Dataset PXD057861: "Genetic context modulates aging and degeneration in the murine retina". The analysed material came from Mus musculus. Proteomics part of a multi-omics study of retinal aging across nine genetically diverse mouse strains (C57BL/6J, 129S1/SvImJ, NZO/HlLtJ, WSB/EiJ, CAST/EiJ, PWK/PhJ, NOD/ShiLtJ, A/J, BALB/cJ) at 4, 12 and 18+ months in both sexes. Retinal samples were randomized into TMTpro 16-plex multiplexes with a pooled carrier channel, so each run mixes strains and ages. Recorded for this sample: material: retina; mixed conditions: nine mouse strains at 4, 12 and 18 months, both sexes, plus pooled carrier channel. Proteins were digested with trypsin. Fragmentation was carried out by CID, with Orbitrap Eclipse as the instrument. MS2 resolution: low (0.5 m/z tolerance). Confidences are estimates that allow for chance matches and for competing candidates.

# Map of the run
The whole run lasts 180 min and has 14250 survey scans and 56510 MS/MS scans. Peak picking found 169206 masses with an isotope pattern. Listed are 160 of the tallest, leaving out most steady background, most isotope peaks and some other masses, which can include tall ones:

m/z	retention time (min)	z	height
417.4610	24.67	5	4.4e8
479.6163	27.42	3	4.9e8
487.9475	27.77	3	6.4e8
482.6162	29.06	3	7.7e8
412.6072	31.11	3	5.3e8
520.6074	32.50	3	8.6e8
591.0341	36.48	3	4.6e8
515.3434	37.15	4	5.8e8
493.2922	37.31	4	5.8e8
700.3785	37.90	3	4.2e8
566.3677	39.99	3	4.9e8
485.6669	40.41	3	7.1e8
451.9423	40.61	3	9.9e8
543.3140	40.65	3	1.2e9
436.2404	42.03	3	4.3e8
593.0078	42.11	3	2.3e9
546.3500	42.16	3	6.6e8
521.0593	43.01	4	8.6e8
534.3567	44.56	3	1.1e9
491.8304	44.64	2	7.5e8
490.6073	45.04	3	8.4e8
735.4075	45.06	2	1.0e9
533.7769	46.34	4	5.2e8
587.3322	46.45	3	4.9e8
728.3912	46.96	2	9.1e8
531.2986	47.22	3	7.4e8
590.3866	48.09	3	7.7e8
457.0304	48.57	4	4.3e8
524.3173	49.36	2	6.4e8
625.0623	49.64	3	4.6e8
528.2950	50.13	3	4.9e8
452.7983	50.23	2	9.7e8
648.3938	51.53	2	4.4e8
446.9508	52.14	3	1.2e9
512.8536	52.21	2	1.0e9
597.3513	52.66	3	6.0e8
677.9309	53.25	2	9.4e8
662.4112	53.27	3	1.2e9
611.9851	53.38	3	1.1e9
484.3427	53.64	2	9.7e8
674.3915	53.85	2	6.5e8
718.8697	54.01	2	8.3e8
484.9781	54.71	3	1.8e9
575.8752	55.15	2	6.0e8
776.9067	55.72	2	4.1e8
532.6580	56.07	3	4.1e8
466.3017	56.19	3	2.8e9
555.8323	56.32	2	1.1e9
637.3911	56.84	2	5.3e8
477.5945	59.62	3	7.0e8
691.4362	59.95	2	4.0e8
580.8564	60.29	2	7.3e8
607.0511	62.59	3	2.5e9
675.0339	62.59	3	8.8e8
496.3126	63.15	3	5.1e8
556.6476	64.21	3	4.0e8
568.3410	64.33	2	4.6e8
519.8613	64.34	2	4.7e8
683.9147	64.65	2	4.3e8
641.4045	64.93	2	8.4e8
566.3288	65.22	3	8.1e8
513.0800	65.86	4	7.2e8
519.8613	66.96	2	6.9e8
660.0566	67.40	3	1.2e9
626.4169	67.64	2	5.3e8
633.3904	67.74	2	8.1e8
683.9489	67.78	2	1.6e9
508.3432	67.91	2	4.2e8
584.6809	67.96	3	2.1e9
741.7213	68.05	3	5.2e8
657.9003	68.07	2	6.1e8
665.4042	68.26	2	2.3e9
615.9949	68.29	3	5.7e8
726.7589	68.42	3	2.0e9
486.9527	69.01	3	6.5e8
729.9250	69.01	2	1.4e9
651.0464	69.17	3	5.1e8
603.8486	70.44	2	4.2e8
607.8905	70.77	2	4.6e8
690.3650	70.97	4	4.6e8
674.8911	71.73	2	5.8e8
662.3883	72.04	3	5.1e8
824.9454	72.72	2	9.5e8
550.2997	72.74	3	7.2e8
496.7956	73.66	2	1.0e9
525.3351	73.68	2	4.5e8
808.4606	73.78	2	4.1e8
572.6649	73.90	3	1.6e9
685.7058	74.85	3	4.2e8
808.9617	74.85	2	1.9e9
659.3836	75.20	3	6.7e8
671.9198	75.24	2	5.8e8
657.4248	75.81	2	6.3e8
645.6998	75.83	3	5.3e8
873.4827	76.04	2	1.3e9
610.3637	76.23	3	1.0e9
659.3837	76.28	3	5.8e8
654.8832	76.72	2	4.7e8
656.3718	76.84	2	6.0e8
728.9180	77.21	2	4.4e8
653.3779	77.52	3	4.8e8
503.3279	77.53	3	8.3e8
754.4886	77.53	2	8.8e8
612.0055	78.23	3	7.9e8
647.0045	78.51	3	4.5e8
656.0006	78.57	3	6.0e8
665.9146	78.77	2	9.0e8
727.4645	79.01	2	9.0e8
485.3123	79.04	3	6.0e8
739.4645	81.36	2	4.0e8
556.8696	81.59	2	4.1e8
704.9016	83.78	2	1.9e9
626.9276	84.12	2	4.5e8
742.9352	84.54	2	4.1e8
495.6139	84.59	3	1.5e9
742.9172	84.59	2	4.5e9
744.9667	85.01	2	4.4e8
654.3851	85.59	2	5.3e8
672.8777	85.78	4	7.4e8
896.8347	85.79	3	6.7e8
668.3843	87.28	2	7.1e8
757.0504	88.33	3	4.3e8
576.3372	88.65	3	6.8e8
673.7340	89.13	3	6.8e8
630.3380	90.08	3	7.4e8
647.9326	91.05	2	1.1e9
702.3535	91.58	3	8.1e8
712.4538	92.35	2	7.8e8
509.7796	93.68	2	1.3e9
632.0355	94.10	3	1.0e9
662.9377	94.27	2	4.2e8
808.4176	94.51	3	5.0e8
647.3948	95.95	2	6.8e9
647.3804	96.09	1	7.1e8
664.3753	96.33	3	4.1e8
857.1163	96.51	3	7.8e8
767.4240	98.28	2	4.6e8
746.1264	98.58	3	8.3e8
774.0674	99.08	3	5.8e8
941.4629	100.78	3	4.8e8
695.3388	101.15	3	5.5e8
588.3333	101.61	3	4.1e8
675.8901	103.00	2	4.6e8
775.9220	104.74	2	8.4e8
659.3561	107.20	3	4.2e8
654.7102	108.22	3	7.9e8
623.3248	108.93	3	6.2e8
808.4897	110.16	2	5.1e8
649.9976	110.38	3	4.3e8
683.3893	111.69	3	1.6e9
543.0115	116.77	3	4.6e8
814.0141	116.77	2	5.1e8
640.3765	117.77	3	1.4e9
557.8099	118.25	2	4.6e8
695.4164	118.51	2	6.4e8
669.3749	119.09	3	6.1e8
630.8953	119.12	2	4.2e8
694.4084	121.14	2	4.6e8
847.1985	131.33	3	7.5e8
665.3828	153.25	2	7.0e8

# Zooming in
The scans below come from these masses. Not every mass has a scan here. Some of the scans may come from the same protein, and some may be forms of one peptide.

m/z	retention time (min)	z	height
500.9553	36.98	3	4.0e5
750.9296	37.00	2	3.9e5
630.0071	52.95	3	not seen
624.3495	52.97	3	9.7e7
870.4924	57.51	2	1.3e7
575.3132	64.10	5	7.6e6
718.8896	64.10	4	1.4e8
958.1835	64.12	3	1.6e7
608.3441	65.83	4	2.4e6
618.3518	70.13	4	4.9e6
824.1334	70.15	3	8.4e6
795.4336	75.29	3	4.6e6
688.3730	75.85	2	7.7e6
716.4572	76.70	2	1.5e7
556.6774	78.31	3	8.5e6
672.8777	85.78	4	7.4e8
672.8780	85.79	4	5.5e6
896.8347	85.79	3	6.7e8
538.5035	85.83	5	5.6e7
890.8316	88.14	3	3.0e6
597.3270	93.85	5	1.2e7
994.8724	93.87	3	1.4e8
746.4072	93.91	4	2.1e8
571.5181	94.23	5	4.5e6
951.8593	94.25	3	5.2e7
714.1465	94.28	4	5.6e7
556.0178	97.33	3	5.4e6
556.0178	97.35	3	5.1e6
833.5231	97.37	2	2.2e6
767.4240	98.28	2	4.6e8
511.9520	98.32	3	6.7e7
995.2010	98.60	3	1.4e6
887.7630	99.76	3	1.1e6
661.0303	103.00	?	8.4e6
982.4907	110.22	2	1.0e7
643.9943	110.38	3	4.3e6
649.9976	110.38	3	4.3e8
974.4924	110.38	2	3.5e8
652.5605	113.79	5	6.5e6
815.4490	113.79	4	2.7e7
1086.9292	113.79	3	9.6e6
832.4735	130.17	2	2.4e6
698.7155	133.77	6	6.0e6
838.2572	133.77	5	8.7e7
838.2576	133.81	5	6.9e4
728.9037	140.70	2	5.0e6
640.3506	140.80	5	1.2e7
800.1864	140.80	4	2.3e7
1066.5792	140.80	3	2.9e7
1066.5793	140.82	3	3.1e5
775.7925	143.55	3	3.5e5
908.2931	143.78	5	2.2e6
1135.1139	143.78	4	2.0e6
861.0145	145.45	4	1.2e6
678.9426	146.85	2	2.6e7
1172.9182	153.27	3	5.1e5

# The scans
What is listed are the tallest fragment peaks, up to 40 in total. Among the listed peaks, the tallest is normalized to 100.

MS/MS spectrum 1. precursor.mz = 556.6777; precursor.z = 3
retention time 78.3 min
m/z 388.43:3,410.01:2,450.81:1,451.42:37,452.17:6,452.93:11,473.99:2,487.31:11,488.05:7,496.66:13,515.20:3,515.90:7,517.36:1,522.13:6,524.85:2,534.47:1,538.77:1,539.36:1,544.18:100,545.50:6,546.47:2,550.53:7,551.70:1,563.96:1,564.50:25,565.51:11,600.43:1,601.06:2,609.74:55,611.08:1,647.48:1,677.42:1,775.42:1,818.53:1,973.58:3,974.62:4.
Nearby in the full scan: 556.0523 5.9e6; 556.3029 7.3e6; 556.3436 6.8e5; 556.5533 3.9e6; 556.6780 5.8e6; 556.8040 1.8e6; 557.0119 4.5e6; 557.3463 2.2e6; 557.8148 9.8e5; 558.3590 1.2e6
Possible identities:
1) (+304.21)-TQLQESLLK(+304.21) - firm, 99%
Labelled peaks: b7-H2O^2 (544.18), b8^2 (609.74), y1 (451.42), y2 (564.50), b6^2 (496.66), b5^2 (452.93), b6-H2O^2 (487.31), y2 iso1 (565.51), b6-NH3 (974.62), b6-H2O (973.58), b4^2 (388.43)

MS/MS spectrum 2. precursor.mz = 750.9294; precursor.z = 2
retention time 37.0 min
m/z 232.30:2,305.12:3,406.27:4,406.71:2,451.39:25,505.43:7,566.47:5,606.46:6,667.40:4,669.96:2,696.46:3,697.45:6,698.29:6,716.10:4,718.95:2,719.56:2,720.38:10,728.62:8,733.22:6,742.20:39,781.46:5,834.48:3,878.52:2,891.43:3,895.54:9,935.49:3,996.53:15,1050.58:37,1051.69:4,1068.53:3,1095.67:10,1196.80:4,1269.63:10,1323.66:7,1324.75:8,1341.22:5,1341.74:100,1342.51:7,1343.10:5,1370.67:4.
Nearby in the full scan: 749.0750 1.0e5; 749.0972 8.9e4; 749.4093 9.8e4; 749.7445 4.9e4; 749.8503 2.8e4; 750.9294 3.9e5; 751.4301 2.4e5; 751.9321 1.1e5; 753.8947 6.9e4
Possible identities:
1) (+304.21)-TVTNNTDK(+304.21) - firm, 99%
Labelled peaks: prec-H2O^2 (742.20), b7 (1050.58), y1 (451.39), y6 (996.53), y7 (1095.67), b4 (720.38), y5 (895.54), b2 (505.43), b3 (606.46), y2 (566.47), y4 (781.46), b1 (406.27), b7 iso1 (1051.69), y3 (667.40), b5 (834.48), b6 (935.49), y5-NH3 (878.52)

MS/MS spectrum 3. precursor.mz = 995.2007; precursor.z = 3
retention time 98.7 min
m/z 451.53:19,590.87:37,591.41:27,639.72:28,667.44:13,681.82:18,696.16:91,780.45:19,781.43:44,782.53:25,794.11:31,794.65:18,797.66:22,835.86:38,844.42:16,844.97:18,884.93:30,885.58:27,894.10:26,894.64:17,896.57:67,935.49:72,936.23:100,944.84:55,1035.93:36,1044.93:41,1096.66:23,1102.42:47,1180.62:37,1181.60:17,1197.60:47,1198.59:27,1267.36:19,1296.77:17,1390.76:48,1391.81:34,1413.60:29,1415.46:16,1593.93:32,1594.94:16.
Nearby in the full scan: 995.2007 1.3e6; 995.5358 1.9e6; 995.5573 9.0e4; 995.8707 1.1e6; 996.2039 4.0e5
Relative to scan 2, this peptide measures about 1482.74 Da heavier. The peaks in common include that scan's y1, y3 and y4.
Possible identities:
1) (+304.21)-EIYFHGEPIPVTVTVTN(+0.98)NTDK(+304.21) - fair, 80%
2) (+304.21)-EIYFHGEPIPVTVTVTNN(+0.98)TDK(+304.21) - speculative, 15%
Labelled peaks, taking the likeliest candidate: b9^2 (696.16), b14-H2O^2 (935.49), y5 (896.57), b14^2 (944.84), b9 (1390.76), y8 (1197.60), b17^2 (1102.42), y4 (781.43), b16^2 (1044.93), b7^2 (590.87), b7 (1180.62), b9 iso1 (1391.81), y12 (1593.93), b11^2 (794.11), y8 iso1 (1198.59), b13^2 (894.10), y4 iso1 (782.53), y7 (1096.66), y12^2 (797.66), b20^2 (1267.36), y1 (451.53), y9 (1296.77), b7 iso1 (1181.60), b12^2 (844.42), y12 iso1 (1594.94), y3 (667.44)

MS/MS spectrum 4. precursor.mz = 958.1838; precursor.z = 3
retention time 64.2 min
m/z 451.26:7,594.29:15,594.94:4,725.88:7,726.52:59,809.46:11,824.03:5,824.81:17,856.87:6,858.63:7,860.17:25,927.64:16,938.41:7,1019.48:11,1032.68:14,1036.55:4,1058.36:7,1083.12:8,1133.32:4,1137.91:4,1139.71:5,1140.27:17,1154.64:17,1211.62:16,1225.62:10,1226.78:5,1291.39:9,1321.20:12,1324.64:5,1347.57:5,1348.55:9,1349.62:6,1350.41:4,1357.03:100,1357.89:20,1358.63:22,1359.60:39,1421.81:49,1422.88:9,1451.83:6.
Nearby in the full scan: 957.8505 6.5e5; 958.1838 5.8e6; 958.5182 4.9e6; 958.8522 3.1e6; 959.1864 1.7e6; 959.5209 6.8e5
Possible identities:
1) (+304.21)-SSDYYVK(+304.21)PVASEETQEK(+304.21) - firm, 99%
Labelled peaks: b7^2 (726.52), y10 (1421.81), b10^2 (860.17), b9^2 (824.81), y14^2 (1140.27), y7 (1154.64), y11^2 (927.64), b16^2 (1211.62), b3 (594.29), b13^2 (1032.68), y4 (809.46), b6 (1019.48), y8 (1225.62), y10 iso1 (1422.88), b14^2 (1083.12), y5 (938.41), b7 (1451.83), y9 (1324.64), y8 iso1 (1226.78)

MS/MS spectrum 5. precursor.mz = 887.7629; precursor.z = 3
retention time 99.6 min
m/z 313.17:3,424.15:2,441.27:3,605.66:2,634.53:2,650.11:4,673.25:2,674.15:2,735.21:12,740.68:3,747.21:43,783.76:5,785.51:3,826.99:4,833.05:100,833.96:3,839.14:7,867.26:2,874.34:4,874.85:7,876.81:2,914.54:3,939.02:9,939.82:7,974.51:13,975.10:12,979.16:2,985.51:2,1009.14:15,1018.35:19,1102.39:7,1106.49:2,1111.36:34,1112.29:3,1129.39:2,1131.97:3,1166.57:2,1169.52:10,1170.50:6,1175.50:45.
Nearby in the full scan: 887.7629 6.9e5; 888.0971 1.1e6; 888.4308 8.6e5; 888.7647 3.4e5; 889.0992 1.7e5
Possible identities:
1) (+304.21)-VQHAPPEM(+15.99)GPQPSAEASWQFF - good, 85%
2) (+304.21)-VQHAPP(+15.99)EMGPQPSAEASWQFF - speculative, 5%
3) (+304.21)-VQHAP(+15.99)PEMGPQPSAEASWQFF - speculative, 5%
Labelled peaks, taking the likeliest candidate: b19^2 (1175.50), b11^2 (747.21), b18^2 (1111.36), b17^2 (1018.35), b17-H2O^2 (1009.14), b16^2 (974.51), y10 (1169.52), b15^2 (939.02), b13^2 (839.14), y10 iso1 (1170.50), b4 (740.68), y7 (914.54), y2 (313.17), y3 (441.27), y6 (785.51), b9^2 (634.53), y3-NH3 (424.15), y8 (985.51)

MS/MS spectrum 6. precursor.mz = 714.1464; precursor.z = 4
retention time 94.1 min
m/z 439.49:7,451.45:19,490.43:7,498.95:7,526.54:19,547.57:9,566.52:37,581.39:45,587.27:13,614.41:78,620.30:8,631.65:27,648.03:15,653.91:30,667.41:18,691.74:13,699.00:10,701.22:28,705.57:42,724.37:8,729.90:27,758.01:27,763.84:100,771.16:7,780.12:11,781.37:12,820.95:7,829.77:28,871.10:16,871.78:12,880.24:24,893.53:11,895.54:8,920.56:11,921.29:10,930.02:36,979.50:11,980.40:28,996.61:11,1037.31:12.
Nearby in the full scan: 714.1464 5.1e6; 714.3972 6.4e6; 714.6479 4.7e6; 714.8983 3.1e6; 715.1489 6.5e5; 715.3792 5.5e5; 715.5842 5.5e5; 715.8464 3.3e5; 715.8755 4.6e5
Relative to scan 2, the neutral mass is about 1352.71 Da heavier. Shared peaks include scan 2's y1, y2, y3, y4, y5 and y6.
Possible identities:
1) (+304.21)-IYFHGEPIPVTVTVTNNTDK(+304.21) - firm, 99%
Labelled peaks: b2 (581.39), y2 (566.52), b14^2 (930.02), b12^2 (829.77), b15^2 (980.40), b8^2 (631.65), b10^2 (729.90), b13^2 (880.24), b6^2 (526.54), y1 (451.45), y3 (667.41), b13-H2O^2 (871.10), b16^2 (1037.31), y4 (781.37), y6-NH3 (979.50), y6 (996.61), b11^2 (780.12), b14-H2O^2 (920.56), y10^2 (699.00), y5 (895.54), y6^2 (498.95), b11-H2O^2 (771.16)

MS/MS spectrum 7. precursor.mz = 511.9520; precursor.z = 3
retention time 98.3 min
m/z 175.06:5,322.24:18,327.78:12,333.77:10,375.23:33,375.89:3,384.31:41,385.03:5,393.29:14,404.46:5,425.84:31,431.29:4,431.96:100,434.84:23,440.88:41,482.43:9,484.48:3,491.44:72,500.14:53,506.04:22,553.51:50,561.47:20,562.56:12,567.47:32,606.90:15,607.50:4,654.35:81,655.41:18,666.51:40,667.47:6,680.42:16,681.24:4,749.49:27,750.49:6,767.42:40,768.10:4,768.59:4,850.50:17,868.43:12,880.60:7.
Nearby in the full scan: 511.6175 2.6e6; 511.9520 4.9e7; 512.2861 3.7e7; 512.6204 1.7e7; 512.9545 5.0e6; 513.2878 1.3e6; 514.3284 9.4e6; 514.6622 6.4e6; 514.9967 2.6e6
Possible identities:
1) (+304.21)-VYVTLTC(+57.02)AFR - firm, 99%
Labelled peaks: b5-H2O^2 (431.96), y5 (654.35), b6^2 (491.44), y6^2 (384.31), b5^2 (440.88), y6 (767.42), b3 (666.51), y3-H2O (375.23), b2 (567.47), b4-H2O (749.49), y7^2 (434.84), prec-H2O^3 (506.04), y5 iso1 (655.41), y2 (322.24), y7-H2O (850.50), b9^2 (680.42), b8^2 (606.90), y3 (393.29), y7 (868.43), y5^2 (327.78), b3^2 (333.77), b6-H2O^2 (482.43), b5 (880.60), b3 iso1 (667.47), b4-H2O iso1 (750.49), b1 (404.46), y1 (175.06), y8^2 (484.48)

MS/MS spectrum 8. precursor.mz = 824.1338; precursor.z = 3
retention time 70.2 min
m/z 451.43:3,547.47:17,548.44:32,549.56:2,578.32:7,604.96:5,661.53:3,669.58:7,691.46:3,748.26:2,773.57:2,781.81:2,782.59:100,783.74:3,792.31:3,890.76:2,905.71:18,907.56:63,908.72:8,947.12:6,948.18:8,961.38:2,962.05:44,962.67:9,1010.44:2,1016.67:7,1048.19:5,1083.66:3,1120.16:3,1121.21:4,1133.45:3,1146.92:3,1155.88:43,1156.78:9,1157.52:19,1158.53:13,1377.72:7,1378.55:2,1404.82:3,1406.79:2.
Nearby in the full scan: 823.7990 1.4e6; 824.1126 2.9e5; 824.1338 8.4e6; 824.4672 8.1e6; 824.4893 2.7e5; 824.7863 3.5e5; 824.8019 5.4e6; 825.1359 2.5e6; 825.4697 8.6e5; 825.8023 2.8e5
Possible identities:
1) (+304.21)-ASDITDPEEDK(+304.21)IPK(+304.21) - firm, 99%
Labelled peaks: y8^2 (782.59), b6 (907.56), b12^2 (962.05), y2 (548.44), b11^2 (905.71), y4^2 (547.47), b6 iso1 (908.72), b10 (1377.72), y6^2 (669.58), b3 (578.32), y11^2 (947.12), y5^2 (604.96), y13^2 (1048.19), y3 (661.53), b4 (691.46), y1 (451.43), b10 iso1 (1378.55), y10^2 (890.76), y2 iso1 (549.56)

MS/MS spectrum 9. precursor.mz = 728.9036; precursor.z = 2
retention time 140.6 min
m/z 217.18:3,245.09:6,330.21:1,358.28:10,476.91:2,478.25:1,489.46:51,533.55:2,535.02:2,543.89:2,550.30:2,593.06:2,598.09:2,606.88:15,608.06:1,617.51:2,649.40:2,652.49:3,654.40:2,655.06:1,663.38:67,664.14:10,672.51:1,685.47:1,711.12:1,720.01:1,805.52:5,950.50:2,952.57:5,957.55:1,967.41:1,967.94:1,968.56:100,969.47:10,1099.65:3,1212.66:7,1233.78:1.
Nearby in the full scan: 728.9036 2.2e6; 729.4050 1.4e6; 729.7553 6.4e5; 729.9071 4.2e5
Possible identities:
1) (+304.21)-LGDNTYPFLL - fair, 75%
Labelled peaks: b6 (968.56), y4 (489.46), b6 iso1 (969.47), b8 (1212.66), b5 (805.52), y5 (652.49), b6-H2O (950.50)

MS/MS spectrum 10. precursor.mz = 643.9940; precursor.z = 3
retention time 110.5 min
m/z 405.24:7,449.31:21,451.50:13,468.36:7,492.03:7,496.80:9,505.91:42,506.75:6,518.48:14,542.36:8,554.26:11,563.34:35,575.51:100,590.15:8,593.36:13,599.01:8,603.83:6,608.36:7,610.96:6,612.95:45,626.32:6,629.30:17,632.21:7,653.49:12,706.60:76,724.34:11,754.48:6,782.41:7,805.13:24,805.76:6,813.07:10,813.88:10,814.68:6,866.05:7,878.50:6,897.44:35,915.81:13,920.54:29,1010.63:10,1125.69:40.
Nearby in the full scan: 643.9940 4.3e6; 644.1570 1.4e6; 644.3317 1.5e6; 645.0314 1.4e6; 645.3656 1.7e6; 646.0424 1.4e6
Possible identities: no confident match

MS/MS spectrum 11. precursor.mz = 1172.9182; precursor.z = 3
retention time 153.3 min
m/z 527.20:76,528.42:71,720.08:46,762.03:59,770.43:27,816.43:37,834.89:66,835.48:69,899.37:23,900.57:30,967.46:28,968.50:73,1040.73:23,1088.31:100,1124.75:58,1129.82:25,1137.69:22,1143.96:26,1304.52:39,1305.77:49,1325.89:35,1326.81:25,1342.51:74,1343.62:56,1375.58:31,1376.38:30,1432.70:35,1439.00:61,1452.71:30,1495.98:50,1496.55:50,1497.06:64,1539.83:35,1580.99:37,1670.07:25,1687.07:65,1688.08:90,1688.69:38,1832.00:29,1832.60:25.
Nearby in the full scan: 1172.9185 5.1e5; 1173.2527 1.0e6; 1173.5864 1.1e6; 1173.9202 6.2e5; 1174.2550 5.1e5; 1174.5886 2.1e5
Possible identities:
1) (+304.21)-LGDNTYPFLLTFPDYLPC(+57.02)SVMLQPAPQD - good, 90%
Labelled peaks: b16^2 (1088.31), y5 (527.20), y12 (1342.51), b6 (968.50), b12 (1687.07), b10 (1439.00), y12 iso1 (1343.62), b23^2 (1495.98), b9 (1325.89), b11 (1539.83), b21^2 (1375.58), b11^2 (770.43), b9 iso1 (1326.81), b12-NH3 (1670.07), y8 (899.37)

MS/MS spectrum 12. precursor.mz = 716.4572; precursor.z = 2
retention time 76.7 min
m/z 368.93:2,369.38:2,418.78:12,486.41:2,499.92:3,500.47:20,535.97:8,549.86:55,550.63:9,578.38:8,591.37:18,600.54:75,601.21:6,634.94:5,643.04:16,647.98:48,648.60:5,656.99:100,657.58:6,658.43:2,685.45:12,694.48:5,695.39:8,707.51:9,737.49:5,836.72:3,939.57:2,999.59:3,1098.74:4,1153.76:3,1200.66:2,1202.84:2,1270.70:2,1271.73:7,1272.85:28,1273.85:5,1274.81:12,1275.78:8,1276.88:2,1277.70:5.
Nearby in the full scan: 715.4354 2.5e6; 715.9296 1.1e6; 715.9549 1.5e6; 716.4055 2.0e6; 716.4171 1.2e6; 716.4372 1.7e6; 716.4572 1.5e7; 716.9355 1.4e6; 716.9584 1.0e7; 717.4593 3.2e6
Possible identities:
1) (+304.21)-K(+304.21)VYVTLT - firm, 99%
Labelled peaks: b6^2 (656.99), b5^2 (600.54), b4^2 (549.86), b6-H2O^2 (647.98), b5-H2O^2 (591.37), prec-H2O^2 (707.51), y5-H2O (578.38), y6 (695.39), b1 (737.49), b4 (1098.74), b3 (999.59), b2 (836.72)

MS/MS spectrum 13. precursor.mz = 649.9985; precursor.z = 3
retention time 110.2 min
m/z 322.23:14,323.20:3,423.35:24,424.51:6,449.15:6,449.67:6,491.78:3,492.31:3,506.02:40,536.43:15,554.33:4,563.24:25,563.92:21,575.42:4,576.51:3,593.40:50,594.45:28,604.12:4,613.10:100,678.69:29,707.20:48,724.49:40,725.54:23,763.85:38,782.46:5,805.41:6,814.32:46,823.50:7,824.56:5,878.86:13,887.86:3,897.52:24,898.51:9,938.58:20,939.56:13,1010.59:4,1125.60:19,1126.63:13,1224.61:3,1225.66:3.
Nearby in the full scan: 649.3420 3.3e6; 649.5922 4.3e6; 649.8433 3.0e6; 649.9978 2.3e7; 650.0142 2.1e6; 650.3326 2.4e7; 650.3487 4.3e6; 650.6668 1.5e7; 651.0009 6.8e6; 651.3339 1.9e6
Possible identities:
1) (+304.21)-YGQEDIDVMGLTFR - firm, 99%
Labelled peaks: b8^2 (613.10), y5 (593.40), b10^2 (707.20), b12^2 (814.32), b6^2 (506.02), y6 (724.49), b11^2 (763.85), b9^2 (678.69), b7^2 (563.24), b5 (897.52), y3 (423.35), y6 iso1 (725.54), y8 (938.58), b7 (1125.60), y4 (536.43), y2 (322.23), y8 iso1 (939.56), b7 iso1 (1126.63), b5 iso1 (898.51), y7 (823.50), y3 iso1 (424.51), b4 (782.46), y7 iso1 (824.56), b6 (1010.59), b8-H2O^2 (604.12), b7-H2O^2 (554.33), b8 (1224.61), b8 iso1 (1225.66)

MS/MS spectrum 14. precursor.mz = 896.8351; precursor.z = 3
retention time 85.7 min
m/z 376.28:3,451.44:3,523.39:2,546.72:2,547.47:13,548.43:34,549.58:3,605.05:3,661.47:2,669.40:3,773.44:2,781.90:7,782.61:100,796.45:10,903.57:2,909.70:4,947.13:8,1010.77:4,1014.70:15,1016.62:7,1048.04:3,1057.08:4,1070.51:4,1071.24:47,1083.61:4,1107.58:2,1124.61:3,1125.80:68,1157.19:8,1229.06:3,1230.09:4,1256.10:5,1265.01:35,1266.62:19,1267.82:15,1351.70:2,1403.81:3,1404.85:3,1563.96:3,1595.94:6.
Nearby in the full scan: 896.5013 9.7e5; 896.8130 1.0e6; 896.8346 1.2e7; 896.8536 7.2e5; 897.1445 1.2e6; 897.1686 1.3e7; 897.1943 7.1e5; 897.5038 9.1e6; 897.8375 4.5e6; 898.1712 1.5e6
Compared with scan 8, this peptide measures about 218.10 Da heavier. Shared peaks include that scan's y1, y2, y3, y4^2, y5^2, y8^2 and y11^2. Moved by the same mass, divided by the ion's charge: that scan's b3 to 796.45 (b5 here), b4 to 909.70 (b6 here), b6 to 1125.80 (b8 here), b10 to 1595.94 (b12 here), b11^2 to 1014.70 (b13^2 here).
Possible identities:
1) (+304.21)-AFASDITDPEEDK(+304.21)IPK(+304.21) - firm, 99%
Labelled peaks: y8^2 (782.61), b8 (1125.80), b14^2 (1071.24), y2 (548.43), b13^2 (1014.70), y4^2 (547.47), b5 (796.45), y11^2 (947.13), y15^2 (1157.19), b12 (1595.94), b6 (909.70), b7 (1010.77), y8 (1563.96), y2 iso1 (549.58), y5^2 (605.05), b1 (376.28), y1 (451.44), b2 (523.39), b10 (1351.70), y3 (661.47)

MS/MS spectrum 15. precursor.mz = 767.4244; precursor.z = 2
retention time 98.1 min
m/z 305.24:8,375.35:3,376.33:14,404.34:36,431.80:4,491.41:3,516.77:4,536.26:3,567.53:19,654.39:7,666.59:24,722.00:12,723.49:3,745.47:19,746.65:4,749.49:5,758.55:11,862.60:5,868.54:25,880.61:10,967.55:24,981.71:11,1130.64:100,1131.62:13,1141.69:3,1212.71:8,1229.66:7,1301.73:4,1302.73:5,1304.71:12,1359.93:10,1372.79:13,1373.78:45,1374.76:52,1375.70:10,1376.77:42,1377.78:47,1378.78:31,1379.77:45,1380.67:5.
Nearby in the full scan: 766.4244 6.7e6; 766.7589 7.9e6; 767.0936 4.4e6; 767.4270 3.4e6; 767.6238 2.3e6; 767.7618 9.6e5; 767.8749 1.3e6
The same neutral mass as scan 7, at another charge and at about the same time. Shared peaks include that scan's b1, b2, b3, b5, y5 and y7.
Possible identities:
1) (+304.21)-VYVTLTC(+57.02)AFR - firm, 99%
Labelled peaks: y9 (1130.64), b1 (404.34), y7 (868.54), y8 (967.55), b3 (666.59), b2 (567.53), a1 (376.33), y9 iso1 (1131.62), prec-H2O^2 (758.55), b6 (981.71), b9 (1359.93), b5 (880.61), y2-NH3 (305.24), b8 (1212.71), y5 (654.39), b5-H2O (862.60), b7 (1141.69), y4-NH3 (536.26)

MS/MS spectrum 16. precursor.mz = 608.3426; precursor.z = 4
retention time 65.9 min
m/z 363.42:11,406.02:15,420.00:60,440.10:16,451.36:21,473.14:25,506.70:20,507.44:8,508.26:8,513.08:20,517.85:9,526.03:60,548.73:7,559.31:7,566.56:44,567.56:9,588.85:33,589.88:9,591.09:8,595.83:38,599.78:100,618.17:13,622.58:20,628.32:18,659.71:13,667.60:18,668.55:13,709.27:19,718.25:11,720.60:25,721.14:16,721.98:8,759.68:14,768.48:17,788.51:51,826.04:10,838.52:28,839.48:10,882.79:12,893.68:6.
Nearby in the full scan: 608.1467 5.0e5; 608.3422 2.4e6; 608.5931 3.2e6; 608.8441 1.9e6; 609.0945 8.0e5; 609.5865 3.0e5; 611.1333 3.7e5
Relative to scan 6, this peptide measures about 423.22 Da lighter. Recurring here: that scan's y1, y2 and y3. Moved by the same mass, divided by the ion's charge: scan 6's b8^2 to 420.00 (b5^2 here), b10^2 to 517.85 (b7^2 here), b12^2 to 618.17 (b9^2 here), b14^2 to 718.25 (b11^2 here), b15^2 to 768.48 (b12^2 here).
Possible identities:
1) (+304.21)-HGEPIPVTVTVTNNTDK(+304.21) - firm, 99%
Labelled peaks: b5^2 (420.00), y2 (566.56), b5 (838.52), y1 (451.36), y3 (667.60), b3 (628.32), b12^2 (768.48), b12-H2O^2 (759.68), b9^2 (618.17), b14^2 (882.79), b4^2 (363.42), b11^2 (718.25), b5 iso1 (839.48), b7^2 (517.85), y2 iso1 (567.56), y7^2 (548.73), b8-H2O^2 (559.31)

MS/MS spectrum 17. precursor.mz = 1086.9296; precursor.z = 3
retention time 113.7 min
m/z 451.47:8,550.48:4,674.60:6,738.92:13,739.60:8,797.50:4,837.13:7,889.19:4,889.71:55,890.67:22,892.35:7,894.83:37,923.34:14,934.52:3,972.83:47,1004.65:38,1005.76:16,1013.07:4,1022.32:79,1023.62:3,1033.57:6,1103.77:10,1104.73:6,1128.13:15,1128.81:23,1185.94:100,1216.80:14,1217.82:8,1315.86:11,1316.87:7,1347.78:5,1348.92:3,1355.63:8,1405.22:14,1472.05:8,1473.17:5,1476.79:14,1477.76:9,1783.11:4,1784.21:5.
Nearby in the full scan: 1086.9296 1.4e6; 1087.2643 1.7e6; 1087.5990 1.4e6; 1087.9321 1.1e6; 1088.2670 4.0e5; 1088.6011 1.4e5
Possible identities:
1) (+304.21)-DYVDHVSQVEPVDGVVLVDPELVK(+304.21) - firm, 99%
Labelled peaks: b19^2 (1185.94), b16^2 (1022.32), y5 (889.71), b15^2 (972.83), y6 (1004.65), b13^2 (894.83), y5 iso1 (890.67), y6 iso1 (1005.76), b18^2 (1128.13), b10 (1476.79), b23^2 (1405.22), b14^2 (923.34), y8 (1216.80), b10^2 (738.92), y9 (1315.86), y7 (1103.77), b10 iso1 (1477.76), y11 (1472.05), y1 (451.47), y8 iso1 (1217.82), b12^2 (837.13), y14^2 (892.35), y9 iso1 (1316.87), b9^2 (674.60), b6 (1033.57), b9 (1347.78), y11 iso1 (1473.17), y14 iso1 (1784.21), y14 (1783.11), y2 (550.48), b4 (797.50), b16-H2O^2 (1013.07), b9 iso1 (1348.92), b5 (934.52)

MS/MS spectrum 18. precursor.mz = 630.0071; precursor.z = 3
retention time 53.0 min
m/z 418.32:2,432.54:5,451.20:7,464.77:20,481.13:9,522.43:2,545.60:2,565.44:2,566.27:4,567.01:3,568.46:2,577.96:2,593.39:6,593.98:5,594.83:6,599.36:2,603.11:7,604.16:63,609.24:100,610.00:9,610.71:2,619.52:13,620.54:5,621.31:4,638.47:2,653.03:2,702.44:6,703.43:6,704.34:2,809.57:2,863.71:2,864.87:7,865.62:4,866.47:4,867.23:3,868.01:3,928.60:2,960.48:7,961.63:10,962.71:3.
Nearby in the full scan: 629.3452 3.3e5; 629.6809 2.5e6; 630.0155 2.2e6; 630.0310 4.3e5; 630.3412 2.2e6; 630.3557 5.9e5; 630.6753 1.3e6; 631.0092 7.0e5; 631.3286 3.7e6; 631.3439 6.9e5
Possible identities:
1) (+304.21)-LM(+15.99)HPQ(+0.98)PEDPAK(+304.21) - good, 95%
Labelled peaks: b5^2 (464.77), y3 (619.52), y6^2 (481.13), y6 (960.48), y1 (451.20), b3 (702.44), y3 iso1 (620.54), y8^2 (593.98), y5^2 (432.54), y2 (522.43), b7^2 (577.96), b1 (418.32)

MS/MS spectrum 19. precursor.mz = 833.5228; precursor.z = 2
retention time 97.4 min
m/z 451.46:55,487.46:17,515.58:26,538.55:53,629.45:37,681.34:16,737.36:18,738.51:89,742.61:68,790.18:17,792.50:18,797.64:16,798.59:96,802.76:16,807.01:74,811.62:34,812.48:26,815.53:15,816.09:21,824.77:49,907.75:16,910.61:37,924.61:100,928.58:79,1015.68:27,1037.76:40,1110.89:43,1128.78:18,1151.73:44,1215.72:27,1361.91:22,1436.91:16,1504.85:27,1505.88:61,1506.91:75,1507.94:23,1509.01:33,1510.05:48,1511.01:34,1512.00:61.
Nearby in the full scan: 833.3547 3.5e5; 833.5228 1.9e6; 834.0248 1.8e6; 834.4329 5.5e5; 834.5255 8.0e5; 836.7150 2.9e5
Possible identities:
1) (+304.21)-PLNLSVSLSK(+304.21) - firm, 99%
Labelled peaks: y6 (924.61), y4 (738.51), b6 (928.58), b4 (742.61), y1 (451.46), y2 (538.55), prec-H2O^2 (824.77), y8 (1151.73), y7 (1037.76), b6-H2O (910.61), b3 (629.45), b5-H2O (811.62), b9 (1215.72), b7 (1015.68), b2 (515.58), b8 (1128.78), a2 (487.46)

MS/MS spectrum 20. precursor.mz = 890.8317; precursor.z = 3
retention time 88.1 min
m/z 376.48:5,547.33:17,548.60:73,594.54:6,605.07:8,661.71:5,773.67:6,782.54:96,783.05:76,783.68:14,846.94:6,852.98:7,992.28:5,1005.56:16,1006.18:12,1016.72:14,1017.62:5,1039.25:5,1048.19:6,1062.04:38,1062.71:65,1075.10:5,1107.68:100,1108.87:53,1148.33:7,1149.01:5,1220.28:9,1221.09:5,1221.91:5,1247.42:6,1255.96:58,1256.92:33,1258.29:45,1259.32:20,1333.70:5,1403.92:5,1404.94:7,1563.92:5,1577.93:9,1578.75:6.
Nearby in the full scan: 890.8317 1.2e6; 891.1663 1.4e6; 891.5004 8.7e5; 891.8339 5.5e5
Possible identities:
1) (+304.21)-AFASDIT(-18.01)DPEEDK(+304.21)IPK(+304.21) - speculative, 30%
2) (+304.21)-AFASD(-18.01)ITDPEEDK(+304.21)IPK(+304.21) - speculative, 25%
3) (+304.21)-AFASDITD(-18.01)PEEDK(+304.21)IPK(+304.21) - speculative, 20%
4) (+304.21)-AFAS(-18.01)DITDPEEDK(+304.21)IPK(+304.21) - speculative, 10%
Labelled peaks, taking the likeliest candidate: b8 (1107.68), y8^2 (782.54), y2 (548.60), b8 iso1 (1108.87), b14^2 (1062.04), y4^2 (547.33), b13^2 (1005.56), b12 (1577.93), y5^2 (605.07), y15^2 (1148.33), b3 (594.54), b12 iso1 (1578.75), y8-H2O^2 (773.67), b10 (1333.70), y8 (1563.92), y3 (661.71), y13^2 (1039.25), b1 (376.48)

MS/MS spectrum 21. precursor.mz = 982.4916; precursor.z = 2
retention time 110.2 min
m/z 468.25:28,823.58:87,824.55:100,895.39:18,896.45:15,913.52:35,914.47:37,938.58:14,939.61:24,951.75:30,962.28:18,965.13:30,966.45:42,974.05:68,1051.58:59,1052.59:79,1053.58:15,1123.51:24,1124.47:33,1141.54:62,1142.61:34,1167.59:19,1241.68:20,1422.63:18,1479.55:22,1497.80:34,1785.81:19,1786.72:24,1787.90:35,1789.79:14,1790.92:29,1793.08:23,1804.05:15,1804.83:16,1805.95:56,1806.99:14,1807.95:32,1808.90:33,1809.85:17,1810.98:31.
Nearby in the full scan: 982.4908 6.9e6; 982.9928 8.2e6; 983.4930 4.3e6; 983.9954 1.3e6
Possible identities:
1) (+304.21)-YGQEDIDVM(+15.99)GLTFR - tentative, 55%
2) (+304.21)-FPC(+57.02)DAPGGVEPMARR - speculative, 15%
Labelled peaks, taking the likeliest candidate: b1 (468.25), y13-NH3 (1479.55), y12-NH3 (1422.63), b13 (1789.79)

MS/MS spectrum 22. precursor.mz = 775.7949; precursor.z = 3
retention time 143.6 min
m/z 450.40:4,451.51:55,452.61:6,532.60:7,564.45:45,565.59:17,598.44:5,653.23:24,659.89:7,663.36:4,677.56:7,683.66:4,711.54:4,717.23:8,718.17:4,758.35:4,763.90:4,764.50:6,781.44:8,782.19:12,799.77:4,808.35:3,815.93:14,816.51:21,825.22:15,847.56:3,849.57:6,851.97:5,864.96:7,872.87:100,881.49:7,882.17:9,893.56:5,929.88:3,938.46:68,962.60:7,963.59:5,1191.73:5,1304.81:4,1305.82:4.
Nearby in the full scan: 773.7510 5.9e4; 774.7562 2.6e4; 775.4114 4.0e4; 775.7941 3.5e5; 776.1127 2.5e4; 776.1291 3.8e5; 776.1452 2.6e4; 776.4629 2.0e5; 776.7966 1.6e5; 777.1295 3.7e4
Compared with scan 1, this peptide measures about 657.35 Da heavier. Shared peaks include scan 1's y1 and y2. Moved by the same mass, divided by the ion's charge: scan 1's b4^2 to 717.23 (b11^2 here), b5^2 to 781.44 (b12^2 here), b6^2 to 825.22 (b13^2 here), b8^2 to 938.46 (b15^2 here).
Possible identities:
1) (+304.21)-VGAMSVLTQLQESLLK(+304.21) - firm, 99%
Labelled peaks: b14-H2O^2 (872.87), b15^2 (938.46), y1 (451.51), y2 (564.45), b10^2 (653.23), y2 iso1 (565.59), b13^2 (825.22), b13-H2O^2 (815.93), b11^2 (717.23), b12^2 (781.44), b14^2 (881.49), b7 (962.60), y3 (677.56), y4 (764.50), y1 iso1 (452.61), b6 (849.57), y5 (893.56), b7 iso1 (963.59), b9 (1191.73), b10 (1304.81), b10 iso1 (1305.82), b4 (663.36)

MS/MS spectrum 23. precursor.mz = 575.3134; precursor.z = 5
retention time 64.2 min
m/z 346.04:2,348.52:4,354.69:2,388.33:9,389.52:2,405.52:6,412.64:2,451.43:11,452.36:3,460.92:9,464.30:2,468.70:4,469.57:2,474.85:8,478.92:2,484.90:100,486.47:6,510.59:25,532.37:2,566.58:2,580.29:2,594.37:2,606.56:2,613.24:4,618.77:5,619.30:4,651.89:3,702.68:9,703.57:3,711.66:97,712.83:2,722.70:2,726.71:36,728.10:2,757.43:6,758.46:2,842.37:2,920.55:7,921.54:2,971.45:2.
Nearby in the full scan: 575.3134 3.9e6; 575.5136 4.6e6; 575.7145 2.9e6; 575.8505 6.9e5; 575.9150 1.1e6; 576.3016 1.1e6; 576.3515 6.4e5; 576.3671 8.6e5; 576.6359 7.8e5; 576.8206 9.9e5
Possible identities:
1) (+304.21)-SSDYYVK(+304.21)PVASEETQEK(+304.21) - firm, 99%
Labelled peaks: y10^2 (711.66), b7^2 (726.71), b6^2 (510.59), y1 (451.43), b5^2 or y5-H2O^2 (460.92), y10-H2O^2 (702.68), b4 (757.43), y1 iso1 (452.36), b3 (594.37), b4 iso1 (758.46)

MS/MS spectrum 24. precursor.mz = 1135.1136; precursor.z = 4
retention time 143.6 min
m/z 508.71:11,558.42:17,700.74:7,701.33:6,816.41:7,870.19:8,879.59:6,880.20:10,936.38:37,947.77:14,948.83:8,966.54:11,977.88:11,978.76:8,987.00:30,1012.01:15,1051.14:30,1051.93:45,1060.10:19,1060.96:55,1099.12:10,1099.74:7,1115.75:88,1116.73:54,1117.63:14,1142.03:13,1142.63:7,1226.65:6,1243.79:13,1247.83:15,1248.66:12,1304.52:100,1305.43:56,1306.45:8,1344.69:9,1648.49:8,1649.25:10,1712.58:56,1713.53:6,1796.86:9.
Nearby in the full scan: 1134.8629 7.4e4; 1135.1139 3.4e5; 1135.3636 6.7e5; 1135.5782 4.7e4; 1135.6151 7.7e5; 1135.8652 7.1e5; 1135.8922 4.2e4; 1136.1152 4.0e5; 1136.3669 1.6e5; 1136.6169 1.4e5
Possible identities:
1) (+304.21)-K(+304.21)LGDNTYPFLLTFPDYLPC(+57.02)SVMLQPAPQDVGK(+304.21) - good, 90%
Labelled peaks: b17^2 (1304.52), y8 (1115.75), y8 iso1 (1116.73), b11^2 (936.38), b12^2 (987.00), b13^2 (1060.10), y8^2 (558.42), b16^2 (1247.83), y6 (947.77), y9 (1243.79), y2 (508.71), b12-H2O^2 (977.88), y6 iso1 (948.83), y9-NH3 (1226.65), b7^2 (701.33)

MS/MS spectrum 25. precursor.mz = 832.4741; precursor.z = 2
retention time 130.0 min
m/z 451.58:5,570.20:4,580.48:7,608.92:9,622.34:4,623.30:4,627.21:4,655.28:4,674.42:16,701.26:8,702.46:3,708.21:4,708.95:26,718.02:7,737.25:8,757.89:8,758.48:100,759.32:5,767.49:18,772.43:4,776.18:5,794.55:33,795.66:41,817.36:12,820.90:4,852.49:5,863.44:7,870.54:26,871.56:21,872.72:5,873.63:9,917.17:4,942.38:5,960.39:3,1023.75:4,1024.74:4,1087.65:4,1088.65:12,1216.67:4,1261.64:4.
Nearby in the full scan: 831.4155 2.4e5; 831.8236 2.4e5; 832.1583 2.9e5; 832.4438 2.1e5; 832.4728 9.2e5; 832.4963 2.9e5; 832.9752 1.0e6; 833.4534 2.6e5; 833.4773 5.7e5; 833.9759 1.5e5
Possible identities:
1) (+304.21)-VQVYPPVGAMSVL - tentative, 45%
Labelled peaks: b4 (794.55), y9 (870.54), b5-H2O (873.63), a5 (863.44), y9-H2O (852.49), b7 (1087.65)

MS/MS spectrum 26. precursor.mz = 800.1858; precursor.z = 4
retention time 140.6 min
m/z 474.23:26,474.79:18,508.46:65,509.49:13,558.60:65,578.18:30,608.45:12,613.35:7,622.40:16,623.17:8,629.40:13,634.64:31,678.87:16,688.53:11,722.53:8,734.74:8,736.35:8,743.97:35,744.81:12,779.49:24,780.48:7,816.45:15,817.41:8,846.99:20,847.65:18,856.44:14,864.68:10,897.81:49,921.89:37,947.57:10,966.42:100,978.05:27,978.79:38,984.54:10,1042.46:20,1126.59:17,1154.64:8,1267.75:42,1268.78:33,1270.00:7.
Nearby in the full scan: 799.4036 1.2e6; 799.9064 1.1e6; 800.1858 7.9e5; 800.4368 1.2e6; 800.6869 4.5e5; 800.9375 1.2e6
Relative to scan 24, this peptide measures about 1339.71 Da lighter. Shared peaks include scan 24's y2, y6 and y8^2.
Possible identities:
1) (+304.21)-LLTFPDYLPC(+57.02)SVMLQPAPQDVGK(+304.21) - firm, 99%
Labelled peaks: y15^2 (966.42), y8^2 (558.60), y2 (508.46), b8 (1267.75), b13^2 (921.89), b8 iso1 (1268.78), b14^2 (978.05), y6^2 (474.23), b4 (779.49), b12-H2O^2 (846.99), b15^2 (1042.46), b17^2 or a7 (1126.59), y9^2 (622.40), y10^2 (678.87), b12^2 (856.44), y2 iso1 (509.49), y6 (947.57), b7 (1154.64), y4 (722.53), b4 iso1 (780.48), y9-H2O^2 (613.35)

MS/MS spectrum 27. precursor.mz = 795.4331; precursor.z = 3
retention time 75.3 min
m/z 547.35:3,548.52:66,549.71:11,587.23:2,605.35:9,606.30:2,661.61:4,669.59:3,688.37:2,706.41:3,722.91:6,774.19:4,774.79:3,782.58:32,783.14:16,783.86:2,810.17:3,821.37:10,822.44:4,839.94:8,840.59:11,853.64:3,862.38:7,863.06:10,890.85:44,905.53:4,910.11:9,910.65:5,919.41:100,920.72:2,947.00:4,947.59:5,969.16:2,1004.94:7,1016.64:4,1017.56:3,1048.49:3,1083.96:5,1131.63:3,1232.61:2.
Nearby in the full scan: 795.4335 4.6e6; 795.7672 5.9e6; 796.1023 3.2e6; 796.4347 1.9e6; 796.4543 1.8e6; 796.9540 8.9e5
Compared with scan 14, this peptide measures about 304.21 Da lighter. Recurring here: scan 14's y2, y3 and y8^2. Shifted by that mass, divided by the ion's charge: scan 14's b6 to 605.35, b7 to 706.41, b8 to 821.37, b14^2 to 919.41.
Possible identities:
1) AFASDITDPEEDK(+304.21)IPK(+304.21) - firm, 99%
Labelled peaks: b14^2 (919.41), y2 (548.52), y10^2 (890.85), y8^2 (782.58), y2 iso1 (549.71), b8 (821.37), b6 (605.35), b14-H2O^2 (910.11), y9^2 (839.94), b8 iso1 (822.44), y3 (661.61), b7 (706.41), b6 iso1 (606.30), b7-H2O (688.37)

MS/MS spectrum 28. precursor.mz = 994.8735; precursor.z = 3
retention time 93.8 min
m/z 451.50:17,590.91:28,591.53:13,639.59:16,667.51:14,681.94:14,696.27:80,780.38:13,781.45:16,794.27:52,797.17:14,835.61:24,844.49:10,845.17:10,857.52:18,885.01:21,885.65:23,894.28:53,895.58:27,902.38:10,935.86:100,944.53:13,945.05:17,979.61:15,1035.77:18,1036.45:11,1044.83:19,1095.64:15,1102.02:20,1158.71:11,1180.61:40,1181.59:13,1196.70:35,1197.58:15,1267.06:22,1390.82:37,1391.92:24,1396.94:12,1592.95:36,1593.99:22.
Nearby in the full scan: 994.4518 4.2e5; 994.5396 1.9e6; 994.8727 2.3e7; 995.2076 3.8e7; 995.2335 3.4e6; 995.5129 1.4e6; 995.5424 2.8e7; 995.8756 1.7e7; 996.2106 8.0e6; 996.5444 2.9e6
Compared with scan 6, this peptide measures about 129.04 Da heavier. Recurring here: scan 6's y1, y3, y4 and y5. Shifted by that mass, divided by the ion's charge: scan 6's b6^2 to 590.91 (b7^2 here), b8^2 to 696.27 (b9^2 here), b10^2 to 794.27 (b11^2 here), b12^2 to 894.28 (b13^2 here), b13^2 to 944.53 (b14^2 here).
Possible identities:
1) (+304.21)-EIYFHGEPIPVTVTVTNNTDK(+304.21) - firm, 99%
Labelled peaks: b14-H2O^2 (935.86), b9^2 (696.27), b13^2 (894.28), b11^2 (794.27), b7 (1180.61), b9 (1390.82), y12 (1592.95), y8 (1196.70), b7^2 (590.91), y5 (895.58), b9 iso1 (1391.92), b12-H2O^2 (835.61), b20^2 or y20-NH3^2 (1267.06), y12 iso1 (1593.99), b13-H2O^2 (885.01), b17^2 (1102.02), b16^2 (1044.83), b4 (857.52), b16-H2O^2 (1035.77), y1 (451.50), y4 (781.45), b8^2 (639.59), y8 iso1 (1197.58), y6-NH3 (979.61), y7 (1095.64), y3 (667.51), y12^2 (797.17), b14^2 (944.53), b7 iso1 (1181.59), y10 (1396.94), b18^2 (1158.71), y14^2 (902.38)

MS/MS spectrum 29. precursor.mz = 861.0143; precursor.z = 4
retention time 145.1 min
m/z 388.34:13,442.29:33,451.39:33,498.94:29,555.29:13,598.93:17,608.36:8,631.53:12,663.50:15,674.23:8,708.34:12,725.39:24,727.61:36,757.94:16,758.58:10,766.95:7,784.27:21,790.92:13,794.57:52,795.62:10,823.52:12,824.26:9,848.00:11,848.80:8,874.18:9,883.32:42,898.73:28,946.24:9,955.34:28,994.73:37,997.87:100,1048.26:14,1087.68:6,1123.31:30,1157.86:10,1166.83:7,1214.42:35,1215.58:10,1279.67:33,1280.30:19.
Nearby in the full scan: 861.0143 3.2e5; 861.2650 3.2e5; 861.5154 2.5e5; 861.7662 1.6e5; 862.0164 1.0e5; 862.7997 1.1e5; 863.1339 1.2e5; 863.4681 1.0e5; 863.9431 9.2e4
Possible identities:
1) (+304.21)-VQVYPPVGAMSVLTQLQESLLK(+304.21)K(+304.21) - firm, 99%
Labelled peaks: b4 (794.57), y19^3 (883.32), b16^2 (994.73), y7^2 (727.61), b20-H2O^2 (1214.42), b21^2 (1279.67), y1 (451.39), y2^2 (442.29), b18^2 (1123.31), y3^2 (498.94), y11^2 (955.34), y10^2 (898.73), y8^2 (784.27), y5^2 (598.93), b12-H2O^2 (757.94), y6^2 (663.50), y13^2 (1048.26), b13^2 (823.52), b3 (631.53), y9^2 (848.00), b4 iso1 (795.62), b19-H2O^2 (1157.86), y11-H2O^2 (946.24), b14^2 (874.18), b12^2 (766.95), b19^2 (1166.83), b7 (1087.68)

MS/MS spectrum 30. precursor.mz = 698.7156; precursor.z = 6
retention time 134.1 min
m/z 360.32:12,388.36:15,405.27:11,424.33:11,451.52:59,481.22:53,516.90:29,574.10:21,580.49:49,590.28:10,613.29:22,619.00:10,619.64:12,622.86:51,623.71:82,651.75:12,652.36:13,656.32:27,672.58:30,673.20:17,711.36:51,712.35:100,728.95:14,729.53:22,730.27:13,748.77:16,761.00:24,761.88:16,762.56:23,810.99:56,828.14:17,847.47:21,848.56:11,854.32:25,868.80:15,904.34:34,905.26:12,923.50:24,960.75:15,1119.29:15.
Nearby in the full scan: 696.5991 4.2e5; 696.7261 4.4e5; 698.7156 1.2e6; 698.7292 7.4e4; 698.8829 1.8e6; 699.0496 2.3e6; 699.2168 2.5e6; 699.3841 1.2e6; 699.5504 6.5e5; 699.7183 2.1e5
Possible identities:
1) (+304.21)-VSVEQIANVVLYSSDYYVK(+304.21)PVASEETQEK(+304.21) - good, 90%
Labelled peaks: y1 (451.52), y10^2 (711.36), y2 (580.49), b10^2 (672.58), b5 (847.47), y16^3 (828.14), b6 (960.75), b5 iso1 (848.56), b3 (590.28)

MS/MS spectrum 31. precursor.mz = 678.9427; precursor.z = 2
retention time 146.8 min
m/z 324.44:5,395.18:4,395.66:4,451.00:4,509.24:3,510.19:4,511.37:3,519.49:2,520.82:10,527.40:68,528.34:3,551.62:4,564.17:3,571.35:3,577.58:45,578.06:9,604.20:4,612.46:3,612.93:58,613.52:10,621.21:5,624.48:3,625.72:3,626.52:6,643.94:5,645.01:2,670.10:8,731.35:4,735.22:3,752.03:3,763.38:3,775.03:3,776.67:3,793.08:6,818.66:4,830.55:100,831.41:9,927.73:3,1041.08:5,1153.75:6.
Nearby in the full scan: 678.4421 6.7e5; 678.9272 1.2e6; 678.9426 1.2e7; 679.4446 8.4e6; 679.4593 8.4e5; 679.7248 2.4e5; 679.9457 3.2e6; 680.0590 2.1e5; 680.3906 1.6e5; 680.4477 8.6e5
Possible identities:
1) (+304.21)-TLVLVPLLAN - firm, 99%
Labelled peaks: b5 (830.55), y5 (527.40), b5 iso1 (831.41), prec-H2O^2 (670.10), y6 (626.52), b8 (1153.75), b4 (731.35), y5 iso1 (528.34), b6 (927.73), b2 (519.49)

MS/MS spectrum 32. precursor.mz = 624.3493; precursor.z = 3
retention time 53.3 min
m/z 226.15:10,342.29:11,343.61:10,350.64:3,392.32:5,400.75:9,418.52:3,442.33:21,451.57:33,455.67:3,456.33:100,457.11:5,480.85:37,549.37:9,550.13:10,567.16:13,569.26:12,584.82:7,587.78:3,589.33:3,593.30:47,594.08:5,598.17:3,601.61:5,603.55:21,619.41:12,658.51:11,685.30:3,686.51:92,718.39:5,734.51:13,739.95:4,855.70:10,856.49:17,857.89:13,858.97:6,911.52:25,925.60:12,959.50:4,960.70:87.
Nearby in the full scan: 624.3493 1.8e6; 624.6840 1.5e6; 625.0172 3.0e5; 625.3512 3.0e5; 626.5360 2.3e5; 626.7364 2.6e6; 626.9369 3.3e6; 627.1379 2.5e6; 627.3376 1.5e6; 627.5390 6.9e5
Compared with scan 18, this peptide measures about 16.97 Da lighter. Shared peaks include that scan's b1, y1, y3, y6 and y6^2. Shifted by that mass, divided by the ion's charge: scan 18's b5^2 to 456.33, b7^2 to 569.26.
Possible identities:
1) (+304.21)-LMHPQPEDPAK(+304.21) - firm, 99%
Labelled peaks: b5^2 (456.33), b3 (686.51), y6 (960.70), y8^2 (593.30), y6^2 (480.85), y1 (451.57), b5 (911.52), y4 (734.51), y3 (619.41), b7^2 (569.26), a3 (658.51), y1^2 (226.15), b2 (549.37), b4^2 (392.32), y3-H2O (601.61), b1 (418.52)

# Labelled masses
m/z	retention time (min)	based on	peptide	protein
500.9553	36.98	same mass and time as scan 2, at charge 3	(+304.21)-TVTNNTDK(+304.21)	Sag
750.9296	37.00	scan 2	(+304.21)-TVTNNTDK(+304.21)	Sag
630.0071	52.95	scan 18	(+304.21)-LM(+15.99)HPQ(+0.98)PEDPAK(+304.21)	Sag
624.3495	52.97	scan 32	(+304.21)-LMHPQPEDPAK(+304.21)	Sag
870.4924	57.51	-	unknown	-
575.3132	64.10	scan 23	(+304.21)-SSDYYVK(+304.21)PVASEETQEK(+304.21)	Sag
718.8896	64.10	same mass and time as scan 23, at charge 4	(+304.21)-SSDYYVK(+304.21)PVASEETQEK(+304.21)	Sag
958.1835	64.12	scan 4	(+304.21)-SSDYYVK(+304.21)PVASEETQEK(+304.21)	Sag
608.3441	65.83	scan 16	(+304.21)-HGEPIPVTVTVTNNTDK(+304.21)	Sag
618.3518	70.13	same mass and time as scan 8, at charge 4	(+304.21)-ASDITDPEEDK(+304.21)IPK(+304.21)	Sag
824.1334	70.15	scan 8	(+304.21)-ASDITDPEEDK(+304.21)IPK(+304.21)	Sag
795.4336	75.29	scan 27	AFASDITDPEEDK(+304.21)IPK(+304.21)	Sag
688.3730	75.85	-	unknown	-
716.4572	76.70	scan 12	(+304.21)-K(+304.21)VYVTLT	Sag
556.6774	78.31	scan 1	(+304.21)-TQLQESLLK(+304.21)	Sag
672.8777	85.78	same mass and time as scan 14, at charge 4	(+304.21)-AFASDITDPEEDK(+304.21)IPK(+304.21)	Sag
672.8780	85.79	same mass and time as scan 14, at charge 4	(+304.21)-AFASDITDPEEDK(+304.21)IPK(+304.21)	Sag
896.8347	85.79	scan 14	(+304.21)-AFASDITDPEEDK(+304.21)IPK(+304.21)	Sag
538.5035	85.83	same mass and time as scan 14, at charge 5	(+304.21)-AFASDITDPEEDK(+304.21)IPK(+304.21)	Sag
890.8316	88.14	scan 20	(+304.21)-AFASDIT(-18.01)DPEEDK(+304.21)IPK(+304.21) (site uncertain)	Sag
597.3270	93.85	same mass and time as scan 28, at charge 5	(+304.21)-EIYFHGEPIPVTVTVTNNTDK(+304.21)	Sag
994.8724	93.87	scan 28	(+304.21)-EIYFHGEPIPVTVTVTNNTDK(+304.21)	Sag
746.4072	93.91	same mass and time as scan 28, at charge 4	(+304.21)-EIYFHGEPIPVTVTVTNNTDK(+304.21)	Sag
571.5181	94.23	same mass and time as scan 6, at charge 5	(+304.21)-IYFHGEPIPVTVTVTNNTDK(+304.21)	Sag
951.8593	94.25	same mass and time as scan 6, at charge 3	(+304.21)-IYFHGEPIPVTVTVTNNTDK(+304.21)	Sag
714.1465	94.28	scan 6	(+304.21)-IYFHGEPIPVTVTVTNNTDK(+304.21)	Sag
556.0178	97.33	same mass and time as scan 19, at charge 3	(+304.21)-PLNLSVSLSK(+304.21)	Sag
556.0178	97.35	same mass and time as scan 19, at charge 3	(+304.21)-PLNLSVSLSK(+304.21)	Sag
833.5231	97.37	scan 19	(+304.21)-PLNLSVSLSK(+304.21)	Sag
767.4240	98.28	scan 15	(+304.21)-VYVTLTC(+57.02)AFR	Sag (or a close relative)
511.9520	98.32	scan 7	(+304.21)-VYVTLTC(+57.02)AFR	Sag (or a close relative)
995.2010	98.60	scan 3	(+304.21)-EIYFHGEPIPVTVTVTN(+0.98)NTDK(+304.21) (site uncertain)	Sag
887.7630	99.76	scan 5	(+304.21)-VQHAPPEM(+15.99)GPQPSAEASWQFF (site uncertain)	Sag
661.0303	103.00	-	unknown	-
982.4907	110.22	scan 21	(+304.21)-YGQEDIDVM(+15.99)GLTFR (uncertain)	Sag, if the peptide is right
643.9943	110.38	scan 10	unknown	-
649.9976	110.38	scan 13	(+304.21)-YGQEDIDVMGLTFR	Sag
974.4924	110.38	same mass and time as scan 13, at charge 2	(+304.21)-YGQEDIDVMGLTFR	Sag
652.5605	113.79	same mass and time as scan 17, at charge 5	(+304.21)-DYVDHVSQVEPVDGVVLVDPELVK(+304.21)	Sag
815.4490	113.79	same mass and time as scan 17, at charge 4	(+304.21)-DYVDHVSQVEPVDGVVLVDPELVK(+304.21)	Sag
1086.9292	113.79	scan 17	(+304.21)-DYVDHVSQVEPVDGVVLVDPELVK(+304.21)	Sag
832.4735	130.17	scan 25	(+304.21)-VQVYPPVGAMSVL (only a guess)	Sag, if the peptide is right
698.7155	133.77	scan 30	(+304.21)-VSVEQIANVVLYSSDYYVK(+304.21)PVASEETQEK(+304.21)	Sag
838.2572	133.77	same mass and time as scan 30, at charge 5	(+304.21)-VSVEQIANVVLYSSDYYVK(+304.21)PVASEETQEK(+304.21)	Sag
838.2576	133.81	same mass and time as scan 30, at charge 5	(+304.21)-VSVEQIANVVLYSSDYYVK(+304.21)PVASEETQEK(+304.21)	Sag
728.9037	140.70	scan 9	(+304.21)-LGDNTYPFLL (uncertain)	Sag, if the peptide is right
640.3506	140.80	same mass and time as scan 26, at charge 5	(+304.21)-LLTFPDYLPC(+57.02)SVMLQPAPQDVGK(+304.21)	Sag
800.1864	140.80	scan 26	(+304.21)-LLTFPDYLPC(+57.02)SVMLQPAPQDVGK(+304.21)	Sag
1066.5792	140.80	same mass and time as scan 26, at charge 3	(+304.21)-LLTFPDYLPC(+57.02)SVMLQPAPQDVGK(+304.21)	Sag
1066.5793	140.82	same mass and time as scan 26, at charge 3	(+304.21)-LLTFPDYLPC(+57.02)SVMLQPAPQDVGK(+304.21)	Sag
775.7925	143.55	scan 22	(+304.21)-VGAMSVLTQLQESLLK(+304.21)	Sag
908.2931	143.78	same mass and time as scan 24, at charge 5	(+304.21)-K(+304.21)LGDNTYPFLLTFPDYLPC(+57.02)SVMLQPAPQDVGK(+304.21)	Sag
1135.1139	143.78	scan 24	(+304.21)-K(+304.21)LGDNTYPFLLTFPDYLPC(+57.02)SVMLQPAPQDVGK(+304.21)	Sag
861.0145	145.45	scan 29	(+304.21)-VQVYPPVGAMSVLTQLQESLLK(+304.21)K(+304.21)	Sag
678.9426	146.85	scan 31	(+304.21)-TLVLVPLLAN	Sag
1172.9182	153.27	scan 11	(+304.21)-LGDNTYPFLLTFPDYLPC(+57.02)SVMLQPAPQD	Sag

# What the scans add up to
- Scans 1, 2, 3, 4, 5, 6, 7, 8, 11, 12, 13, 14, 15, 16, 17, 18, 19, 20, 22, 23, 24, 26, 27, 28, 29, 30, 31 and 32: 22 peptides of S-arrestin (Sag, P20443). These scans cover residues 31-54, 57-81, 89-142, 152-167, 178-198, 203-233, 240-268, 278-287 and 356-366 of its 403 residues. 1 of the peptides could also come from a close relative. Scans 9, 21 and 25 may belong here too.